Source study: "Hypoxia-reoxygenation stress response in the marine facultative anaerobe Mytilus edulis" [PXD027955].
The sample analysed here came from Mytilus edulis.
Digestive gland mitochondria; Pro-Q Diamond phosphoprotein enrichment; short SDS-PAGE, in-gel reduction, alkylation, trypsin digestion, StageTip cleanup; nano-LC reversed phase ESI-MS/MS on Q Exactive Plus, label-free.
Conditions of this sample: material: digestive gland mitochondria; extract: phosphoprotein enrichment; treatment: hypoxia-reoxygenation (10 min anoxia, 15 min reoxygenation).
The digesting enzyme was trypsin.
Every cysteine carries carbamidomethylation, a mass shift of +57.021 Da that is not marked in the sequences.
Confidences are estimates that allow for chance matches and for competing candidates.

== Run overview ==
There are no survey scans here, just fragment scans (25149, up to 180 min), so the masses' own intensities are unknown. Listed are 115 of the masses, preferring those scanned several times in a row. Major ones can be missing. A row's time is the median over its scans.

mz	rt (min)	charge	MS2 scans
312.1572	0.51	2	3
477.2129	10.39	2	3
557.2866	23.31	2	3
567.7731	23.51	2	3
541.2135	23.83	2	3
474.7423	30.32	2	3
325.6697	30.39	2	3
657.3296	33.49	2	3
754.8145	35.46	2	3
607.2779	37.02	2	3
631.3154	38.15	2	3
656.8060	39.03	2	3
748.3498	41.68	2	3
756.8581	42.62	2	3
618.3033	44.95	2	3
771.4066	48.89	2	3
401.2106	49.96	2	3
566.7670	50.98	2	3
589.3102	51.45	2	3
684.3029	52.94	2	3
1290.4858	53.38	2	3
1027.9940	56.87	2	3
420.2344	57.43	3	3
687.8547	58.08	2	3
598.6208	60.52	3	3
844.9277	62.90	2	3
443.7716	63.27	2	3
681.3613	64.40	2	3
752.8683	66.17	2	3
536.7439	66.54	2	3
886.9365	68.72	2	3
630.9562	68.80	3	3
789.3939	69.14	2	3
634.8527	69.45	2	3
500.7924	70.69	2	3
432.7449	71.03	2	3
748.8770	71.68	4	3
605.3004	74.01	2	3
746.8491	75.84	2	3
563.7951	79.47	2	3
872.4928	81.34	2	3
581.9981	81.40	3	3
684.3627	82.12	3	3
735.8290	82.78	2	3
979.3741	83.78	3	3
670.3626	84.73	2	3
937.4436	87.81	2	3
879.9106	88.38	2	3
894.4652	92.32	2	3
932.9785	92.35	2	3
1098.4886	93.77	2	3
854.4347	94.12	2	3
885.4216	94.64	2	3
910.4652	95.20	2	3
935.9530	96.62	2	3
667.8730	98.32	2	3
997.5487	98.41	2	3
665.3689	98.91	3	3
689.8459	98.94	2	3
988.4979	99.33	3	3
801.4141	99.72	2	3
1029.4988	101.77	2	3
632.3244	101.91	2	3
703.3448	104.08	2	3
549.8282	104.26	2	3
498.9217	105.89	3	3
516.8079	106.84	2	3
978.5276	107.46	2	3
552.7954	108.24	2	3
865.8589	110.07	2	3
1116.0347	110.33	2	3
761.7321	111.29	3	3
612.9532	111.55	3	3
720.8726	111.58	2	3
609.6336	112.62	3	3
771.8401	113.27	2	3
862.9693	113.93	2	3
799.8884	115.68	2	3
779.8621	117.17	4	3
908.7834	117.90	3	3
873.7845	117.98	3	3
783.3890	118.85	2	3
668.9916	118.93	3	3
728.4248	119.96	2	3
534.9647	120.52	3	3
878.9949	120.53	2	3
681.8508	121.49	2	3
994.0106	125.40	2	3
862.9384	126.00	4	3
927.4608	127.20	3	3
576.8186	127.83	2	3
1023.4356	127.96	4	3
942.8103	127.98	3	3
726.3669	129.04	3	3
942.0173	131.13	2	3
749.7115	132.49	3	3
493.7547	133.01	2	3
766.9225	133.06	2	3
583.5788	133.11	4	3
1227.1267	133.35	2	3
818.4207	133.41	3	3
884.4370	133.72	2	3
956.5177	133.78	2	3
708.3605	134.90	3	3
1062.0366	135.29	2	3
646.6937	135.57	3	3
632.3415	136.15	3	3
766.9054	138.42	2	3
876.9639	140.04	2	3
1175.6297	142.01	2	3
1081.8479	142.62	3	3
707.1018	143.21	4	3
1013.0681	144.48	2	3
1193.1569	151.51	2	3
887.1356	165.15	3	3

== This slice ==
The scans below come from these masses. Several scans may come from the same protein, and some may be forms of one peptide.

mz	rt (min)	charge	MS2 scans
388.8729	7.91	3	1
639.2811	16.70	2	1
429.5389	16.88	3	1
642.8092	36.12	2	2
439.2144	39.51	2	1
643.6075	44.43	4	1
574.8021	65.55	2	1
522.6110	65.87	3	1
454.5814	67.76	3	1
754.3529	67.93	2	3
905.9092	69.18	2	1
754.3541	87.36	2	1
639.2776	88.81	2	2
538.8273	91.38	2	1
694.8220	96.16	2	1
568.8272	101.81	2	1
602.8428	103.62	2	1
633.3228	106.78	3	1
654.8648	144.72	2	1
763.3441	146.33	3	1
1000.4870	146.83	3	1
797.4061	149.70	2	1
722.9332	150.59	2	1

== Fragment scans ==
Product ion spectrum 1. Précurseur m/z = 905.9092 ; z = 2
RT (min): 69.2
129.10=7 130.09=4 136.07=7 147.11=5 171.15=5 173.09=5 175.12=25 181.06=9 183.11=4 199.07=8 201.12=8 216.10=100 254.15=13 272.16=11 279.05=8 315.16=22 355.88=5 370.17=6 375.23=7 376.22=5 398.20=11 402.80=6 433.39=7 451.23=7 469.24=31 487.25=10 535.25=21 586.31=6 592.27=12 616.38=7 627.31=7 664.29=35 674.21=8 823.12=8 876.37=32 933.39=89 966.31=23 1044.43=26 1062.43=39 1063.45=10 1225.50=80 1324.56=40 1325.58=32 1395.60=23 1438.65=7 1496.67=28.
Interpretation: SQVTAVYEGPDECDIK (near certain, 99%)
From: AKAP1 (MEDL_43658, A0A8S3TAB0)
Explained peaks: 147.11 y1, 535.25 y4, 664.29 y5, 876.37 y7, 933.39 y8, 1062.43 y9, 1225.50 y10, 1324.56 y11, 1395.60 y12, 216.10 b2, 315.16 b3, 487.25 b5, 586.31 b6, 129.10 y1-H2O, 130.09 y1-NH3, 1044.43 y9-H2O, 199.07 b2-NH3, 398.20 b4-H2O, 469.24 b5-H2O, 173.09 int TA, 183.11 int VT-H2O, 201.12 int VT, 254.15 int VTA-H2O, 272.16 int VTA, 136.07 imm. Y

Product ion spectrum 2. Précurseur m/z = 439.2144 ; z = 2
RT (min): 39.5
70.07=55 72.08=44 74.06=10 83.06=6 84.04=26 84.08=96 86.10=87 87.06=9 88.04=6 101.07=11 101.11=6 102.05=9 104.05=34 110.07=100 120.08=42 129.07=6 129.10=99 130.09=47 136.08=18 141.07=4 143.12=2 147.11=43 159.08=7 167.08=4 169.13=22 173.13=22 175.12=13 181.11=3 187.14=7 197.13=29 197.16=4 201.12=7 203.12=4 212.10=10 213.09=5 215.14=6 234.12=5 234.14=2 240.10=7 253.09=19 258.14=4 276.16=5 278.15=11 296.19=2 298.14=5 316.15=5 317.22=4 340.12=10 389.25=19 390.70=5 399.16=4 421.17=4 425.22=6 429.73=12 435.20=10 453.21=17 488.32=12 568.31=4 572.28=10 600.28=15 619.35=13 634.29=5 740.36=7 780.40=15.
Interpretation: HDSLFMK (near certain, 99%)
From: EFR3 (MEDL_44785, A0A8S3TLF2)
Explained peaks: 147.11 y1, 278.15 y2, 425.22 y3, 740.36 y6, 253.09 b2, 340.12 b3, 453.21 b4, 600.28 b5, 129.10 y1-H2O, 130.09 y1-NH3, 435.20 b4-H2O, 572.28 a5, 298.14 int DSL-H2O, 316.15 int DSL, 84.08 imm. K-NH3, 86.10 imm. L/I, 88.04 imm. D, 101.11 imm. K, 104.05 imm. M, 110.07 imm. H, 120.08 imm. F

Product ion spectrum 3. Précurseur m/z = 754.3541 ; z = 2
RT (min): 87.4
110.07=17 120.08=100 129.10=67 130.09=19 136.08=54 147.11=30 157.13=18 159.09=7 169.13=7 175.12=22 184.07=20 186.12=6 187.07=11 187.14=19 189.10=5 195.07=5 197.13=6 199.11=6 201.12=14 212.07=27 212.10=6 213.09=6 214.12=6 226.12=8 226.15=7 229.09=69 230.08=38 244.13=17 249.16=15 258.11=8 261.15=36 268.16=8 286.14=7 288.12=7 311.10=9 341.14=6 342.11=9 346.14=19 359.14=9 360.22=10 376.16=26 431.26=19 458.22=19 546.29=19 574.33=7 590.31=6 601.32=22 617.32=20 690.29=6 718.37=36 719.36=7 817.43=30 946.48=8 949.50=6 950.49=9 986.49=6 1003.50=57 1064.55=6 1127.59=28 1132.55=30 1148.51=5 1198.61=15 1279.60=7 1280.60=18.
Interpretation: unassigned

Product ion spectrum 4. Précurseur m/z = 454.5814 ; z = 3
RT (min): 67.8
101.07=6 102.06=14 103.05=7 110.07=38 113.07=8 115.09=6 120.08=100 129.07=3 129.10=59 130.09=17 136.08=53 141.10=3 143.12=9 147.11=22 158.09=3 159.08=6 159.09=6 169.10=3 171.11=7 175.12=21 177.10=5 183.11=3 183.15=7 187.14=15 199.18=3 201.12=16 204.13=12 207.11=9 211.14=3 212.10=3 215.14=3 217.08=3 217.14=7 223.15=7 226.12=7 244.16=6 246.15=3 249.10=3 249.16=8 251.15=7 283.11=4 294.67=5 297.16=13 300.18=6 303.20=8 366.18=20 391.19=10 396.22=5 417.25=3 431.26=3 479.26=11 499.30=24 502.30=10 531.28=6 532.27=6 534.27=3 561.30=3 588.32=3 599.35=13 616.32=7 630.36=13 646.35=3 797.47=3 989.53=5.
Interpretation: DIHIHFPAGAVGK (near certain, 99%)
From: Lon protease homolog 2, peroxisomal (MEDL_45460, A0A8S3TQY6)
Explained peaks: 147.11 y1, 204.13 y2, 303.20 y3, 431.26 y5, 502.30 y6, 599.35 y7, 300.18 y7²⁺, 366.18 b3, 479.26 b4, 616.32 b5, 129.10 y1-H2O, 130.09 y1-NH3, 201.12 a2, 588.32 a5, 226.12 int PAG, 297.16 int PAGA, 396.22 int PAGAV, 110.07 imm. H, 120.08 imm. F

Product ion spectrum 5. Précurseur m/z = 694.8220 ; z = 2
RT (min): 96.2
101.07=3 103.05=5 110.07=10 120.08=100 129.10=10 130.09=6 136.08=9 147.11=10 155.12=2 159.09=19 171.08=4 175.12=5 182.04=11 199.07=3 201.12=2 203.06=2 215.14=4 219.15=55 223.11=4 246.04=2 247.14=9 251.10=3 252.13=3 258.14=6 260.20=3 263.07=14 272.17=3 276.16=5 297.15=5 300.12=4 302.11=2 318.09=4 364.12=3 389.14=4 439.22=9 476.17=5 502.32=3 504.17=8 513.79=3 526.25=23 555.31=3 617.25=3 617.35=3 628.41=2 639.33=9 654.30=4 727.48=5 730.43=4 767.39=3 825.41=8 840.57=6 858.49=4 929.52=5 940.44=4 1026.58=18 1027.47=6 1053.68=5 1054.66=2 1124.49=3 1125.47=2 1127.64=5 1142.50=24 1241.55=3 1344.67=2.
Interpretation: FVDSDWISYEK (near certain, 99%)
From: Small ribosomal subunit protein uS9m (MEDL_66550, A0A8S3VC88)
Explained peaks: 147.11 y1, 276.16 y2, 439.22 y3, 526.25 y4, 639.33 y5, 825.41 y6, 940.44 y7, 1027.47 y8, 1142.50 y9, 247.14 b2, 129.10 y1-H2O, 130.09 y1-NH3, 258.14 y2-H2O, 1124.49 y9-H2O, 1125.47 y9-NH3, 219.15 a2, 201.12 int IS, 203.06 int DS, 223.11 int SY-CO, 251.10 int SY, 302.11 int DW, 318.09 int DSD, 389.14 int SDW, 504.17 int DSDW, 120.08 imm. F, 136.08 imm. Y, 159.09 imm. W
Apparently also in the isolation window: DM[+15.9949]TPAQIDEILK [z=2] - 260.20 y2, 263.07 b2, 364.12 b3, 502.32 y4, 617.35 y5, 730.43 y6, 858.49 y7, 929.52 y8, 1026.58 y9

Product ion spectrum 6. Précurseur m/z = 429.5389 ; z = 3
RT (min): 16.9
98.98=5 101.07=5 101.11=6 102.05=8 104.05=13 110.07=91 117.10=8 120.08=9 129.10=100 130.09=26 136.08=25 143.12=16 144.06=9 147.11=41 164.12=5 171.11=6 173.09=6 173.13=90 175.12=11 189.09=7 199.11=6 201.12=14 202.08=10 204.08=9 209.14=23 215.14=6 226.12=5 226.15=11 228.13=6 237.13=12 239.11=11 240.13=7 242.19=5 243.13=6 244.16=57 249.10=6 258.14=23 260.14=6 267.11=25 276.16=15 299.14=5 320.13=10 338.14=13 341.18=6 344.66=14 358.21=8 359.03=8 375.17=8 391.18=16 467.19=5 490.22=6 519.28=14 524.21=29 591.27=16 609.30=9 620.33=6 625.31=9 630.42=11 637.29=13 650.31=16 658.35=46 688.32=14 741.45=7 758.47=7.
Interpretation: HEAEGIMKDEK (near certain, 99%)
From: Opioid growth factor receptor,Opioid growth factor receptor-like protein 1 (MEDL_47198, A0A8S3TSK0)
Explained peaks: 147.11 y1, 276.16 y2, 391.18 y3, 519.28 y4, 260.14 y4²⁺, 650.31 y5, 267.11 b2, 338.14 b3, 467.19 b4, 524.21 b5, 637.29 b6, 129.10 y1-H2O, 130.09 y1-NH3, 258.14 y2-H2O, 249.10 b2-H2O, 320.13 b3-H2O, 239.11 a2, 609.30 a6, 375.17 int MKD, 101.11 imm. K, 102.05 imm. E, 104.05 imm. M, 110.07 imm. H

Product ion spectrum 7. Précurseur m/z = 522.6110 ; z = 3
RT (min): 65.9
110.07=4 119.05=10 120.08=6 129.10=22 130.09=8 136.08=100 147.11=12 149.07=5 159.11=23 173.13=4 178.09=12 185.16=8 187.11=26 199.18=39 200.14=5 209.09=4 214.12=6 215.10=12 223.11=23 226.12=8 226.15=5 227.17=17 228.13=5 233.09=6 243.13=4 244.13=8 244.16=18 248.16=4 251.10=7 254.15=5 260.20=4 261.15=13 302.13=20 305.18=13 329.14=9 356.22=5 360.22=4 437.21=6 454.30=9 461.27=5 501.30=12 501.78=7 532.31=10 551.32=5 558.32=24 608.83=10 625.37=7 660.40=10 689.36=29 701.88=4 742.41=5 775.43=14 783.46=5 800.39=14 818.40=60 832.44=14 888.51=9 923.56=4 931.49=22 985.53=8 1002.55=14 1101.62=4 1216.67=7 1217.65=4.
Interpretation: SVQSLNNYAKNSLK (likely, 65%)
From: Tyr recombinase domain-containing protein (MEDL_363, A0A8S3PT52), if the peptide is right
Explained peaks: 147.11 y1, 260.20 y2, 461.27 y4, 660.40 y6, 187.11 b2, 129.10 y1-H2O, 130.09 y1-NH3, 159.11 a2, 136.08 imm. Y

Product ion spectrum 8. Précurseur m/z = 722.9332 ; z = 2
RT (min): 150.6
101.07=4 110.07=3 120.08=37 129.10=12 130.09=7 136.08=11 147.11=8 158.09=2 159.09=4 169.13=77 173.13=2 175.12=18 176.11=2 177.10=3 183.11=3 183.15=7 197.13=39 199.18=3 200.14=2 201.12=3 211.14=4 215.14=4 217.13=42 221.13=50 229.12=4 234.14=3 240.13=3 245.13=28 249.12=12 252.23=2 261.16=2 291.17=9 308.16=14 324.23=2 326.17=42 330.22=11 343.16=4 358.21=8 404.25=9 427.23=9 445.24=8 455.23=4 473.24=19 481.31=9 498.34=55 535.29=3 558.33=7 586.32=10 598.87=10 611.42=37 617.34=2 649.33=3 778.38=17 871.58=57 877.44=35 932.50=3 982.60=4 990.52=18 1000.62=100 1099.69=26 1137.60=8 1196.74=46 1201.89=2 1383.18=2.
Interpretation: TFPVEFLIPLLR (near certain, 99%)
From: EFR3 (MEDL_44785, A0A8S3TLF2)
Explained peaks: 175.12 y1, 498.34 y4, 611.42 y5, 871.58 y7, 1000.62 y8, 1099.69 y9, 1196.74 y10, 598.87 y10²⁺, 249.12 b2, 445.24 b4, 158.09 y1-NH3, 481.31 y4-NH3, 982.60 y8-H2O, 427.23 b4-H2O, 221.13 a2, 169.13 int PV-CO, 183.15 int IP-CO, 197.13 int PV, 201.12 int VE-CO, 211.14 int IP, 217.13 int FP-CO, 229.12 int VE, 245.13 int FP, 261.16 int FL, 308.16 int PVE-H2O, 324.23 int LIP, 326.17 int PVE, 473.24 int FPVE, 586.32 int PVEFL, 120.08 imm. F

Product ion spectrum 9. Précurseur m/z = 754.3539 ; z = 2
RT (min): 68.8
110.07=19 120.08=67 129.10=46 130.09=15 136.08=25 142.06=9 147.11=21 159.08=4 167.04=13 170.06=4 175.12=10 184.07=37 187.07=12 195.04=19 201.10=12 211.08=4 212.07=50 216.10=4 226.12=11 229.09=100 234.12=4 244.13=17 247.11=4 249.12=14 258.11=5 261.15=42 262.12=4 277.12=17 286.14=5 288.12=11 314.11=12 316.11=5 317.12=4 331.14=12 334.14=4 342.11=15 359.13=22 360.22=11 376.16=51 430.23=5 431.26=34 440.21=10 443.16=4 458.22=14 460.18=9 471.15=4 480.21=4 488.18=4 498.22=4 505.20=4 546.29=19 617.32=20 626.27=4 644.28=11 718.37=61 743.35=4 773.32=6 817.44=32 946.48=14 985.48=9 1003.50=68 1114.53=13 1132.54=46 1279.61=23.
Interpretation: unknown

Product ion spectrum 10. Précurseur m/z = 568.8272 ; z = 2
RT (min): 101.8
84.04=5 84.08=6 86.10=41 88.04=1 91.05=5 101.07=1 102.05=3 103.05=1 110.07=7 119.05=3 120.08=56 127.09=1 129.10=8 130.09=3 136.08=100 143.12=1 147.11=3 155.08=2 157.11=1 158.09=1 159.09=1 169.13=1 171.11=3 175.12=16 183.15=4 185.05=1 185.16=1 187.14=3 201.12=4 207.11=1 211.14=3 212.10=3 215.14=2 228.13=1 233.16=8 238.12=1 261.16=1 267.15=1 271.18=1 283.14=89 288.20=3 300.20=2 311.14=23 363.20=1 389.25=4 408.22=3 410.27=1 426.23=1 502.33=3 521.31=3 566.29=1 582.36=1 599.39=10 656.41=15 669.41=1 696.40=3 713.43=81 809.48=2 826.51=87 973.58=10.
Interpretation: YFLGGPLTLR (near certain, 99%)
From: SAM50 (MEDL_36870, A0A8S3STP7)
Explained peaks: 175.12 y1, 288.20 y2, 389.25 y3, 502.33 y4, 599.39 y5, 300.20 y5²⁺, 656.41 y6, 713.43 y7, 826.51 y8, 973.58 y9, 311.14 b2, 157.11 y1-H2O, 158.09 y1-NH3, 271.18 y2-NH3, 582.36 y5-NH3, 696.40 y7-NH3, 809.48 y8-NH3, 283.14 a2, 127.09 int GP-CO, 143.12 int LG-CO, 155.08 int GP, 171.11 int LG, 183.15 int PL-CO, 187.14 int LT-CO, 211.14 int PL, 212.10 int GGP, 215.14 int LT, 228.13 int LGG, 233.16 int FL-CO, 261.16 int FL, 86.10 imm. L/I, 120.08 imm. F, 136.08 imm. Y

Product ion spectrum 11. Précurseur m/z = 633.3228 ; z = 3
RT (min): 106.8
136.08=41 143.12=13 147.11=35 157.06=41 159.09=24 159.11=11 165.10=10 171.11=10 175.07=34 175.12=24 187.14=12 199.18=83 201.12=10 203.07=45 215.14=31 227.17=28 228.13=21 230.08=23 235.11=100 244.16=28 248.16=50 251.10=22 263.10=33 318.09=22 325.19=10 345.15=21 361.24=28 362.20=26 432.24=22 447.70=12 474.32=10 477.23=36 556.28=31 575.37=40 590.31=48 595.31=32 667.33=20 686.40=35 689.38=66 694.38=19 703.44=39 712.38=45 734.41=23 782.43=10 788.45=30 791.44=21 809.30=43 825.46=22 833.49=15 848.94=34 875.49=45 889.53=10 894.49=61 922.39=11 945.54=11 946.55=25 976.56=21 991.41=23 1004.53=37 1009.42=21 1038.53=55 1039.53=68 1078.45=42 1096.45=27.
Interpretation: SDDYGRDLSSVQTLLTK (near certain, 99%)
From: SPTA (MEDL_68699, A0A8S3VPR9)
Explained peaks: 147.11 y1, 248.16 y2, 361.24 y3, 474.32 y4, 575.37 y5, 889.53 y8, 976.56 y9, 203.07 b2, 318.09 b3, 809.30 b7, 922.39 b8, 1009.42 b9, 1096.45 b10, 686.40 y6-NH3, 782.43 y14-NH3²⁺, 991.41 b9-H2O, 1078.45 b10-H2O, 175.07 a2, 136.08 imm. Y

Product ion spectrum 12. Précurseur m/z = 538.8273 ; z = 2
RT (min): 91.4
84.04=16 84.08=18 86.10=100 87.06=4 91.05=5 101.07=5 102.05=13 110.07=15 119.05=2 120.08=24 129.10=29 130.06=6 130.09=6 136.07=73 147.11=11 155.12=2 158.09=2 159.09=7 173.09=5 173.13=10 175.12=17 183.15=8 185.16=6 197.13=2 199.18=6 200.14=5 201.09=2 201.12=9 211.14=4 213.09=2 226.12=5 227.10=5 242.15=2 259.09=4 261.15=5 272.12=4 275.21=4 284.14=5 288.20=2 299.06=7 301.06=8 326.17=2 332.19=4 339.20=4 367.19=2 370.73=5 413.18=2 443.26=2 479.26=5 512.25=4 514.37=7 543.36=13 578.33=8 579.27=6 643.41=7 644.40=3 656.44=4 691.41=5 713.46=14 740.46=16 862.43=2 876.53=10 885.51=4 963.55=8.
Interpretation: LSYGLGVVLR (near certain, 99%)
From: SAM50 (MEDL_36870, A0A8S3STP7)
Explained peaks: 175.12 y1, 288.20 y2, 543.36 y5, 656.44 y6, 713.46 y7, 963.55 y9, 201.12 b2, 158.09 y1-NH3, 173.13 a2, 86.10 imm. L/I, 136.07 imm. Y

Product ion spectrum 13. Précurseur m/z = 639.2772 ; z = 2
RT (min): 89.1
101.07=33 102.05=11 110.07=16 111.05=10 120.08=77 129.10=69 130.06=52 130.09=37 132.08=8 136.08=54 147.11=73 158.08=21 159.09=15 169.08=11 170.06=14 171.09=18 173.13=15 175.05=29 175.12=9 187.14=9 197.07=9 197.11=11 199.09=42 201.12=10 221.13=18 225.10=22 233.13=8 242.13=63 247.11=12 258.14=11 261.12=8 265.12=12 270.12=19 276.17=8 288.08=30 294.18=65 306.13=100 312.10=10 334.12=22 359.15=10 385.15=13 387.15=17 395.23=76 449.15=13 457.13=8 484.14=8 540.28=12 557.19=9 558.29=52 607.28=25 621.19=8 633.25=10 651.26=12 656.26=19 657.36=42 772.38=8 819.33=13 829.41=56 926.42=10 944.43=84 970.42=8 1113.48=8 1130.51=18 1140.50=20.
Interpretation: M[+15.9949]WDGDVYTFK (near certain, 99%)
From: Cytochrome c oxidase subunit 3 (A0A2C9PH97)
Explained peaks: 147.11 y1, 294.18 y2, 395.23 y3, 558.29 y4, 657.36 y5, 772.38 y6, 829.41 y7, 944.43 y8, 1130.51 y9, 334.12 b2, 449.15 b3, 621.19 b5, 129.10 y1-H2O, 130.09 y1-NH3, 276.17 y2-H2O, 540.28 y4-H2O, 926.42 y8-H2O, 1113.48 y9-NH3, 270.12 b2-CH4SO, 385.15 b3-CH4SO, 557.19 b5-CH4SO, 656.26 b6-CH4SO, 819.33 b7-CH4SO, 306.13 a2, 607.28 prec-CH4SO²⁺, 247.11 int YT-H2O, 265.12 int YT, 288.08 int DGD, 387.15 int DGDV, 120.08 imm. F, 136.08 imm. Y, 159.09 imm. W

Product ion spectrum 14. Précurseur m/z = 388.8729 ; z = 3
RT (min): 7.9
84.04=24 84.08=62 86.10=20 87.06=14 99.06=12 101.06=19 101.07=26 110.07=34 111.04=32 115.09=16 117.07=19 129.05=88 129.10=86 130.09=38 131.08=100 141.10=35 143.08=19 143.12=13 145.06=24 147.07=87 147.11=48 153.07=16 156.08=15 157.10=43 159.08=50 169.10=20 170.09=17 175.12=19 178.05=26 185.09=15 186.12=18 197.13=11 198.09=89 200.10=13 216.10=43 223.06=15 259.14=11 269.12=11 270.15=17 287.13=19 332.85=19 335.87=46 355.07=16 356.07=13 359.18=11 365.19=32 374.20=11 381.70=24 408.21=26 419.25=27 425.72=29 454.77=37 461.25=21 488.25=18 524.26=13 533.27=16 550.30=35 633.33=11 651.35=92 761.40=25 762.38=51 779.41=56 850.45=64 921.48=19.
Interpretation: unidentified

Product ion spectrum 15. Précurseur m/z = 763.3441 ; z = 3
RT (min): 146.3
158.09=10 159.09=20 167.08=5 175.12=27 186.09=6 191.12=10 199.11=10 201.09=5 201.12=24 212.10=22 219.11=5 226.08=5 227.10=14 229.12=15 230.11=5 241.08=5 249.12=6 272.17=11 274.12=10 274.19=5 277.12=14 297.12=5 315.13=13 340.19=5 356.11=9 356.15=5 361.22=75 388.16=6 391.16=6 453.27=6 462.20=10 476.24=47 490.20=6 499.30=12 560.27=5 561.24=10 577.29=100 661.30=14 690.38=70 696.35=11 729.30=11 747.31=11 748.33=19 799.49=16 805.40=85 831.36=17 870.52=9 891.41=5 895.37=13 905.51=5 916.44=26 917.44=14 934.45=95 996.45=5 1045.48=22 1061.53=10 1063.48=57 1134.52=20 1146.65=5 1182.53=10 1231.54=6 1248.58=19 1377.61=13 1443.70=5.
Interpretation: ASAFNSWFENAEEDLTDSVR (near certain, 99%)
From: SPTA (MEDL_68699, A0A8S3VPR9)
Explained peaks: 175.12 y1, 274.19 y2, 361.22 y3, 476.24 y4, 577.29 y5, 690.38 y6, 805.40 y7, 934.45 y8, 1063.48 y9, 1134.52 y10, 1248.58 y11, 1377.61 y12, 230.11 b3, 158.09 y1-NH3, 560.27 y5-NH3, 1045.48 y9-H2O, 1231.54 y11-NH3, 212.10 b3-H2O, 747.31 b7-NH3, 186.09 int NA, 191.12 int AF-CO, 201.09 int AE, 201.12 int DL-CO, 219.11 int AF, 229.12 int DL, 249.12 int FE-CO, 274.12 int SW, 277.12 int FE, 297.12 int ENA-H2O, 315.13 int ENA, 388.16 int NSW, 391.16 int FEN, 462.20 int FENA, 159.09 imm. W

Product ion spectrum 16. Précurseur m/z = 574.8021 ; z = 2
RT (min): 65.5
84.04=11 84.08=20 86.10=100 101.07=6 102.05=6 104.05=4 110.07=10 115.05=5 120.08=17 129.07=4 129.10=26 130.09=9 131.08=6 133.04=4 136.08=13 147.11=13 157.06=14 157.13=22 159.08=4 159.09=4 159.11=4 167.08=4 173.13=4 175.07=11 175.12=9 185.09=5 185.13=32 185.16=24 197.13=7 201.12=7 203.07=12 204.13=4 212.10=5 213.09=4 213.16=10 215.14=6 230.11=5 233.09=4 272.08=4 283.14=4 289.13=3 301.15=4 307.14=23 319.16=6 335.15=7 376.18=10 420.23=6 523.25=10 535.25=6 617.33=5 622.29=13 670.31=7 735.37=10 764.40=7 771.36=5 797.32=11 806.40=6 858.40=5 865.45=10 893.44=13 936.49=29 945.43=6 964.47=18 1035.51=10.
Interpretation: IAASALSDICK (near certain, 99%)
From: Sperm-associated antigen 6 (MEDL_45220, A0A8S3TQ98)
Explained peaks: 147.11 y1, 307.14 y2, 420.23 y3, 535.25 y4, 622.29 y5, 735.37 y6, 806.40 y7, 893.44 y8, 964.47 y9, 1035.51 y10, 185.13 b2, 129.10 y1-H2O, 130.09 y1-NH3, 289.13 y2-H2O, 157.13 a2, 131.08 int AS-CO, 159.08 int AS, 173.13 int LS-CO, 175.07 int SD-CO, 201.12 int LS, 203.07 int SD, 212.10 int AAS-H2O, 230.11 int AAS, 301.15 int AASA, 84.08 imm. K-NH3, 86.10 imm. L/I, 133.04 imm. C(cam)

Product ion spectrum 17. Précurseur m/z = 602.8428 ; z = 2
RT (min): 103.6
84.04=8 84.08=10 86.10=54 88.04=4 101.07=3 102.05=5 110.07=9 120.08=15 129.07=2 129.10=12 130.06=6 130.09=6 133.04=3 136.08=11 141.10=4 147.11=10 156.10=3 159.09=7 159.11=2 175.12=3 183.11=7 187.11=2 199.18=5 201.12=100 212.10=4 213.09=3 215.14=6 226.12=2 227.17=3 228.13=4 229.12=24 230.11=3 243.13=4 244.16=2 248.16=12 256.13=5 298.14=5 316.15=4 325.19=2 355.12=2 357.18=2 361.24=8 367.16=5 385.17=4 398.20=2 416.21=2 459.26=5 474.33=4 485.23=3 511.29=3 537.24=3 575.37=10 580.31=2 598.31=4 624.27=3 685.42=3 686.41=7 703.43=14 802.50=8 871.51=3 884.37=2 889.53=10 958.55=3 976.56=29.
Against scan 11, the neutral mass is about 693.28 Da lighter. Recurring here: scan 11's y1, y2, y3, y4, y5, y8 and y9. Moved by the same mass: that scan's b8 to 229.12 (b2 here), b9 to 316.15 (b3 here).
Interpretation: DLSSVQTLLTK (near certain, 99%)
From: SPTA (MEDL_68699, A0A8S3VPR9)
Explained peaks: 147.11 y1, 248.16 y2, 361.24 y3, 474.33 y4, 575.37 y5, 703.43 y6, 802.50 y7, 889.53 y8, 976.56 y9, 229.12 b2, 316.15 b3, 129.10 y1-H2O, 130.09 y1-NH3, 685.42 y6-H2O, 686.41 y6-NH3, 958.55 y9-H2O, 298.14 b3-H2O, 385.17 b4-H2O, 88.04 a1, 201.12 a2, 159.11 int SV-CO, 187.11 int SV, 199.18 int LL-CO, 212.10 int QT-H2O, 215.14 int TL, 227.17 int LL, 228.13 int VQ, 230.11 int QT, 416.21 int SVQT, 84.04 imm. Q-NH3, 84.08 imm. K-NH3, 86.10 imm. L/I, 101.07 imm. Q

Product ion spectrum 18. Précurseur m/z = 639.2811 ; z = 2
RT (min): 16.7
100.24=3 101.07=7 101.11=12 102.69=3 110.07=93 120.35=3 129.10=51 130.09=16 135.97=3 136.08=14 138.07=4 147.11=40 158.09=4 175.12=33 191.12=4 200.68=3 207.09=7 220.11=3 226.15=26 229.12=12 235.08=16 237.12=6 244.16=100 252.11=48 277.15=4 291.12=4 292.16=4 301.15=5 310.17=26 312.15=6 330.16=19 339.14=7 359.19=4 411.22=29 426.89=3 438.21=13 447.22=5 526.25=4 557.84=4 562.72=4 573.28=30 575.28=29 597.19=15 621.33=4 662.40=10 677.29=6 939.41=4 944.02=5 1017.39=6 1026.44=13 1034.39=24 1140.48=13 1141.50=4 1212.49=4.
Interpretation: HNSVYGCTDPK (near certain, 99%)
From: MACPF domain-containing protein (MEDL_29514, A0A8S3SBE6)
Explained peaks: 147.11 y1, 244.16 y2, 359.19 y3, 677.29 y6, 1026.44 y9, 1140.48 y10, 252.11 b2, 339.14 b3, 438.21 b4, 1034.39 b9, 129.10 y1-H2O, 130.09 y1-NH3, 226.15 y2-H2O, 235.08 b2-NH3, 301.15 int NSV, 101.11 imm. K, 110.07 imm. H, 136.08 imm. Y

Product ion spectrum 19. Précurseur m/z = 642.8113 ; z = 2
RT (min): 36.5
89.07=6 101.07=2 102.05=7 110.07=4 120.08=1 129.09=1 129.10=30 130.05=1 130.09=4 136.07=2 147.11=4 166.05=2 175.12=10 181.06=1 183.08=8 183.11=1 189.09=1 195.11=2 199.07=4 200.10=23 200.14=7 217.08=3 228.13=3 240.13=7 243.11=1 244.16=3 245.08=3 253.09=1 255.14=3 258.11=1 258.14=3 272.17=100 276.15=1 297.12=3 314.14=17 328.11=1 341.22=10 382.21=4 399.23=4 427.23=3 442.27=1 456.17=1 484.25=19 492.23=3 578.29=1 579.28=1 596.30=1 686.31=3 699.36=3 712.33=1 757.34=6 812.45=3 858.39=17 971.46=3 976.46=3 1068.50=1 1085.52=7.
Interpretation: AQNITASDPDPR (near certain, 99%)
From: pyrroline-5-carboxylate reductase (MEDL_30479, A0A8S3S4J0)
Explained peaks: 175.12 y1, 272.17 y2, 484.25 y4, 686.31 y6, 757.34 y7, 858.39 y8, 1085.52 y10, 200.10 b2, 314.14 b3, 427.23 b4, 255.14 y2-NH3, 1068.50 y10-NH3, 183.08 b2-NH3, 297.12 b3-NH3, 399.23 a4, 200.14 int NI-CO, 228.13 int NI, 243.11 int QN, 328.11 int DPD, 101.07 imm. Q

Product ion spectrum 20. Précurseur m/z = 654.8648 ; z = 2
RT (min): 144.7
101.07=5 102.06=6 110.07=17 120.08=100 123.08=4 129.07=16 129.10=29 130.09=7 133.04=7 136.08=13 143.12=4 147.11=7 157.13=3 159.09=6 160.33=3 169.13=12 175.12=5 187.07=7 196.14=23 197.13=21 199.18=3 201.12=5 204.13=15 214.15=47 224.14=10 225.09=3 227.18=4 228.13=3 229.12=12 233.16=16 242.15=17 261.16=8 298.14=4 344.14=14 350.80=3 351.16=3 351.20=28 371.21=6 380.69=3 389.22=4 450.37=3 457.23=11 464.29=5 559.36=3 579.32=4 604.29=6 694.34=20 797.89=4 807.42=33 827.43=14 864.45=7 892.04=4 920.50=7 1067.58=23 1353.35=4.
Interpretation: QIFIIDDIFGK (very likely, 95%)
From: Novel STAND NTPase 3 domain-containing protein (MEDL_39134, A0A8S3T2L3)
Explained peaks: 147.11 y1, 204.13 y2, 351.20 y3, 464.29 y4, 579.32 y5, 694.34 y6, 807.42 y7, 920.50 y8, 1067.58 y9, 242.15 b2, 389.22 b3, 129.10 y1-H2O, 130.09 y1-NH3, 224.14 b2-H2O, 371.21 b3-H2O, 827.43 b7-H2O, 101.07 a1, 214.15 a2, 199.18 int II-CO, 201.12 int ID-CO, 227.18 int II, 229.12 int ID, 233.16 int IF-CO, 261.16 int IF, 344.14 int IDD, 457.23 int IIDD, 120.08 imm. F

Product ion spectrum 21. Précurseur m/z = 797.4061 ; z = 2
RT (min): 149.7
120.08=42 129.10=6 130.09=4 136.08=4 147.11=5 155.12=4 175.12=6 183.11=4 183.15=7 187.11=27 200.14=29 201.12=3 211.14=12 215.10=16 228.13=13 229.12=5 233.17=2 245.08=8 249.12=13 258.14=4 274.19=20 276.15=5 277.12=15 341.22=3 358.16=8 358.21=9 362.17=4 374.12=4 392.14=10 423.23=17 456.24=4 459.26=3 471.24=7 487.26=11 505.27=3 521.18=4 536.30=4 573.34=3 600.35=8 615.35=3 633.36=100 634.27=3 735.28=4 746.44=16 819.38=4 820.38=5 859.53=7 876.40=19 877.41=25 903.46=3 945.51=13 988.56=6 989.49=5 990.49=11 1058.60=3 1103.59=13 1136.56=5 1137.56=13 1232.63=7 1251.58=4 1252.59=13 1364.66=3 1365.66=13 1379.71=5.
Interpretation: DVFEDELIPLFEK (near certain, 99%)
From: HNRNPR (MEDL_27876, A0A8S3S6Q1)
Explained peaks: 147.11 y1, 276.15 y2, 423.23 y3, 536.30 y4, 633.36 y5, 746.44 y6, 859.53 y7, 988.56 y8, 1103.59 y9, 1232.63 y10, 1379.71 y11, 215.10 b2, 362.17 b3, 735.28 b6, 129.10 y1-H2O, 130.09 y1-NH3, 258.14 y2-H2O, 615.35 y5-H2O, 187.11 a2, 183.15 int IP-CO, 211.14 int IP, 245.08 int ED, 249.12 int FE-CO, 277.12 int FE, 358.16 int DEL, 358.21 int PLF, 374.12 int EDE, 392.14 int FED, 471.24 int DELI, 521.18 int FEDE, 120.08 imm. F

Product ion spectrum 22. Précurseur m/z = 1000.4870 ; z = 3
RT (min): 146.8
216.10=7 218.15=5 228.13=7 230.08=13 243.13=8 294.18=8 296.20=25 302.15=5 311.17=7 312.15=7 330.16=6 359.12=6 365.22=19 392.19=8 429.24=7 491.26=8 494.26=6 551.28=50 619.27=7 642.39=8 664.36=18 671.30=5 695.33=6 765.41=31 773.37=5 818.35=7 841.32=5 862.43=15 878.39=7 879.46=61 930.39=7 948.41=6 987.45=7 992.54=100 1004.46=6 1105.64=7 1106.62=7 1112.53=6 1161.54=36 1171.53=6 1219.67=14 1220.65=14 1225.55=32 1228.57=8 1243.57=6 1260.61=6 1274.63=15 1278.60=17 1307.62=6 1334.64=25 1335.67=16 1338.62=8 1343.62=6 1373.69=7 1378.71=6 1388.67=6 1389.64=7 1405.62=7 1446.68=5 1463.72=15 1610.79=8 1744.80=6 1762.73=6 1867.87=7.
Interpretation: LSIETNDETKEQ[+0.9840]FEDNIINTIGEFAK (toss-up, 60%); or LSIETN[+0.9840]DETKEQFEDNIINTIGEFAK (long shot, 20%); or LSIETNDETKEQFEDN[+0.9840]IINTIGEFAK (long shot, 10%); or LSIETNDETKEQFEDNIINTIGEFAK selected as M+1 (long shot, 5%)
From: EFR3 (MEDL_44785, A0A8S3TLF2)
Explained peaks, taking the likeliest candidate: 218.15 y2, 365.22 y3, 494.26 y4, 551.28 y5, 664.36 y6, 765.41 y7, 879.46 y8, 992.54 y9, 1105.64 y10, 1219.67 y11, 1463.72 y13, 1610.79 y14, 1171.53 y20²⁺, 1228.57 y21²⁺, 1343.62 y23²⁺, 773.37 b7, 1260.61 b11, 1389.64 b12, 695.33 b12²⁺, 1004.46 b17²⁺, 862.43 y8-NH3, 1446.68 y13-NH3, 296.20 b3-H2O, 1243.57 b11-NH3, 216.10 int TN, 228.13 int NI, 230.08 int ND, 243.13 int IE, 312.15 int SIE-H2O, 330.16 int SIE, 359.12 int NDE

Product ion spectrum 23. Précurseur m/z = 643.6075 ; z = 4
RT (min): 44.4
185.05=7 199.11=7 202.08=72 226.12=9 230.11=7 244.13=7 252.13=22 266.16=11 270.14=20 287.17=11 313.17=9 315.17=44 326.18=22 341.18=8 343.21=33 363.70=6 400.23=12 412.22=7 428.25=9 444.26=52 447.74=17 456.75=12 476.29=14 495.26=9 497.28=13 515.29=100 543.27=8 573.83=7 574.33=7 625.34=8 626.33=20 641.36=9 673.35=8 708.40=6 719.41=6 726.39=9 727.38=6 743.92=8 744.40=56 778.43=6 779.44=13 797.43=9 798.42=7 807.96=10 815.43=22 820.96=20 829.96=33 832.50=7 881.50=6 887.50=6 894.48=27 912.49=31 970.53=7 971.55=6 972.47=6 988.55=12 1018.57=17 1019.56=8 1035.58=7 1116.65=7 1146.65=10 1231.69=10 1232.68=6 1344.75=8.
Interpretation: SNILDKPIHKPTAAATPATQATPAR selected as M+1 (near certain, 99%)
From: Coronin (MEDL_16865, A0A8S3R524)
Explained peaks: 343.21 y3, 444.26 y4, 515.29 y5, 744.40 y7, 815.43 y8, 912.49 y9, 456.75 y9²⁺, 202.08 b2, 315.17 b3, 428.25 b4, 543.27 b5, 881.50 b8, 1018.57 b9, 1146.65 b10, 573.83 b10²⁺, 1344.75 b12, 708.40 b13²⁺, 743.92 b14²⁺, 779.44 b15²⁺, 829.96 b16²⁺, 326.18 y3-NH3, 497.28 y5-H2O, 625.34 y6-H2O, 626.33 y6-NH3, 313.17 y6-H2O²⁺, 726.39 y7-H2O, 727.38 y7-NH3, 363.70 y7-H2O²⁺, 797.43 y8-H2O, 894.48 y9-H2O, 447.74 y9-H2O²⁺, 185.05 b2-NH3, 820.96 b16-H2O²⁺, 1019.56 b20-H2O²⁺, 287.17 a3, 199.11 int PT, 230.11 int TQ, 244.13 int DK, 252.13 int PTA-H2O, 266.16 int HK, 270.14 int PTA, 341.18 int DKP, 412.22 int PTAAA, 476.29 int KPIH, 574.33 b10²⁺ M+1

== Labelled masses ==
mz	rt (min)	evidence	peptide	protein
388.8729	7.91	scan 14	no label	-
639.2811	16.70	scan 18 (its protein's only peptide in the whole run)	HNSVYGCTDPK	MACPF domain-containing protein (A0A8S3SBE6) (rests on one peptide)
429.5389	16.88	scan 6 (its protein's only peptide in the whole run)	HEAEGIMKDEK	Opioid growth factor receptor,Opioid growth factor receptor-like protein 1 (A0A8S3TSK0) (rests on one peptide)
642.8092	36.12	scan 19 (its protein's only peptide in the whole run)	AQNITASDPDPR	pyrroline-5-carboxylate reductase (A0A8S3S4J0) (rests on one peptide)
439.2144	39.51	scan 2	HDSLFMK	EFR3 (A0A8S3TLF2)
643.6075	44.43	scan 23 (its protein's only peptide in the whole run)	SNILDKPIHKPTAAATPATQATPAR selected as M+1	Coronin (A0A8S3R524) (rests on one peptide)
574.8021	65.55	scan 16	IAASALSDICK	Sperm-associated antigen 6 (A0A8S3TQ98)
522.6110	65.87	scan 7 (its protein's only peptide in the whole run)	SVQSLNNYAKNSLK (uncertain)	Tyr recombinase domain-containing protein (A0A8S3PT52), if the peptide is right (rests on one peptide)
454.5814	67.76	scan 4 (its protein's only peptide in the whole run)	DIHIHFPAGAVGK	Lon protease homolog 2, peroxisomal (A0A8S3TQY6) (rests on one peptide)
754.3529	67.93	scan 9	no label	-
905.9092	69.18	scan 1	SQVTAVYEGPDECDIK	AKAP1 (A0A8S3TAB0)
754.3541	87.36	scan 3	no label	-
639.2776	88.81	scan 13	M[+15.9949]WDGDVYTFK	Cytochrome c oxidase subunit 3 (A0A2C9PH97)
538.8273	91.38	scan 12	LSYGLGVVLR	SAM50 (A0A8S3STP7)
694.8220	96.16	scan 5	FVDSDWISYEK	Small ribosomal subunit protein uS9m (A0A8S3VC88)
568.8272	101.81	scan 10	YFLGGPLTLR	SAM50 (A0A8S3STP7)
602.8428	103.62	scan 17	DLSSVQTLLTK	SPTA (A0A8S3VPR9)
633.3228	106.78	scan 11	SDDYGRDLSSVQTLLTK	SPTA (A0A8S3VPR9)
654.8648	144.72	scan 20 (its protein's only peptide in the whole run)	QIFIIDDIFGK	Novel STAND NTPase 3 domain-containing protein (A0A8S3T2L3) (rests on one peptide)
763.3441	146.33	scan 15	ASAFNSWFENAEEDLTDSVR	SPTA (A0A8S3VPR9)
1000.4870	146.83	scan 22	LSIETNDETKEQ[+0.9840]FEDNIINTIGEFAK (modification uncertain)	EFR3 (A0A8S3TLF2)
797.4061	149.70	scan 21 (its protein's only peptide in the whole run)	DVFEDELIPLFEK	HNRNPR (A0A8S3S6Q1) (rests on one peptide)
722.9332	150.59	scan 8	TFPVEFLIPLLR	EFR3 (A0A8S3TLF2)

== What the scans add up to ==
- Scans 2, 8 and 22: 3 peptides of EFR3 (MEDL_44785, A0A8S3TLF2). These scans cover residues 369-394, 451-462 and 508-514 of its 711 residues.
- Scans 10 and 12: 2 peptides of SAM50 (MEDL_36870, A0A8S3STP7). These scans cover residues 336-345 and 423-432 of its 468 residues.
- Scans 11, 15 and 17: 3 peptides of SPTA (MEDL_68699, A0A8S3VPR9). These scans cover residues 65-81 and 164-183 of its 515 residues.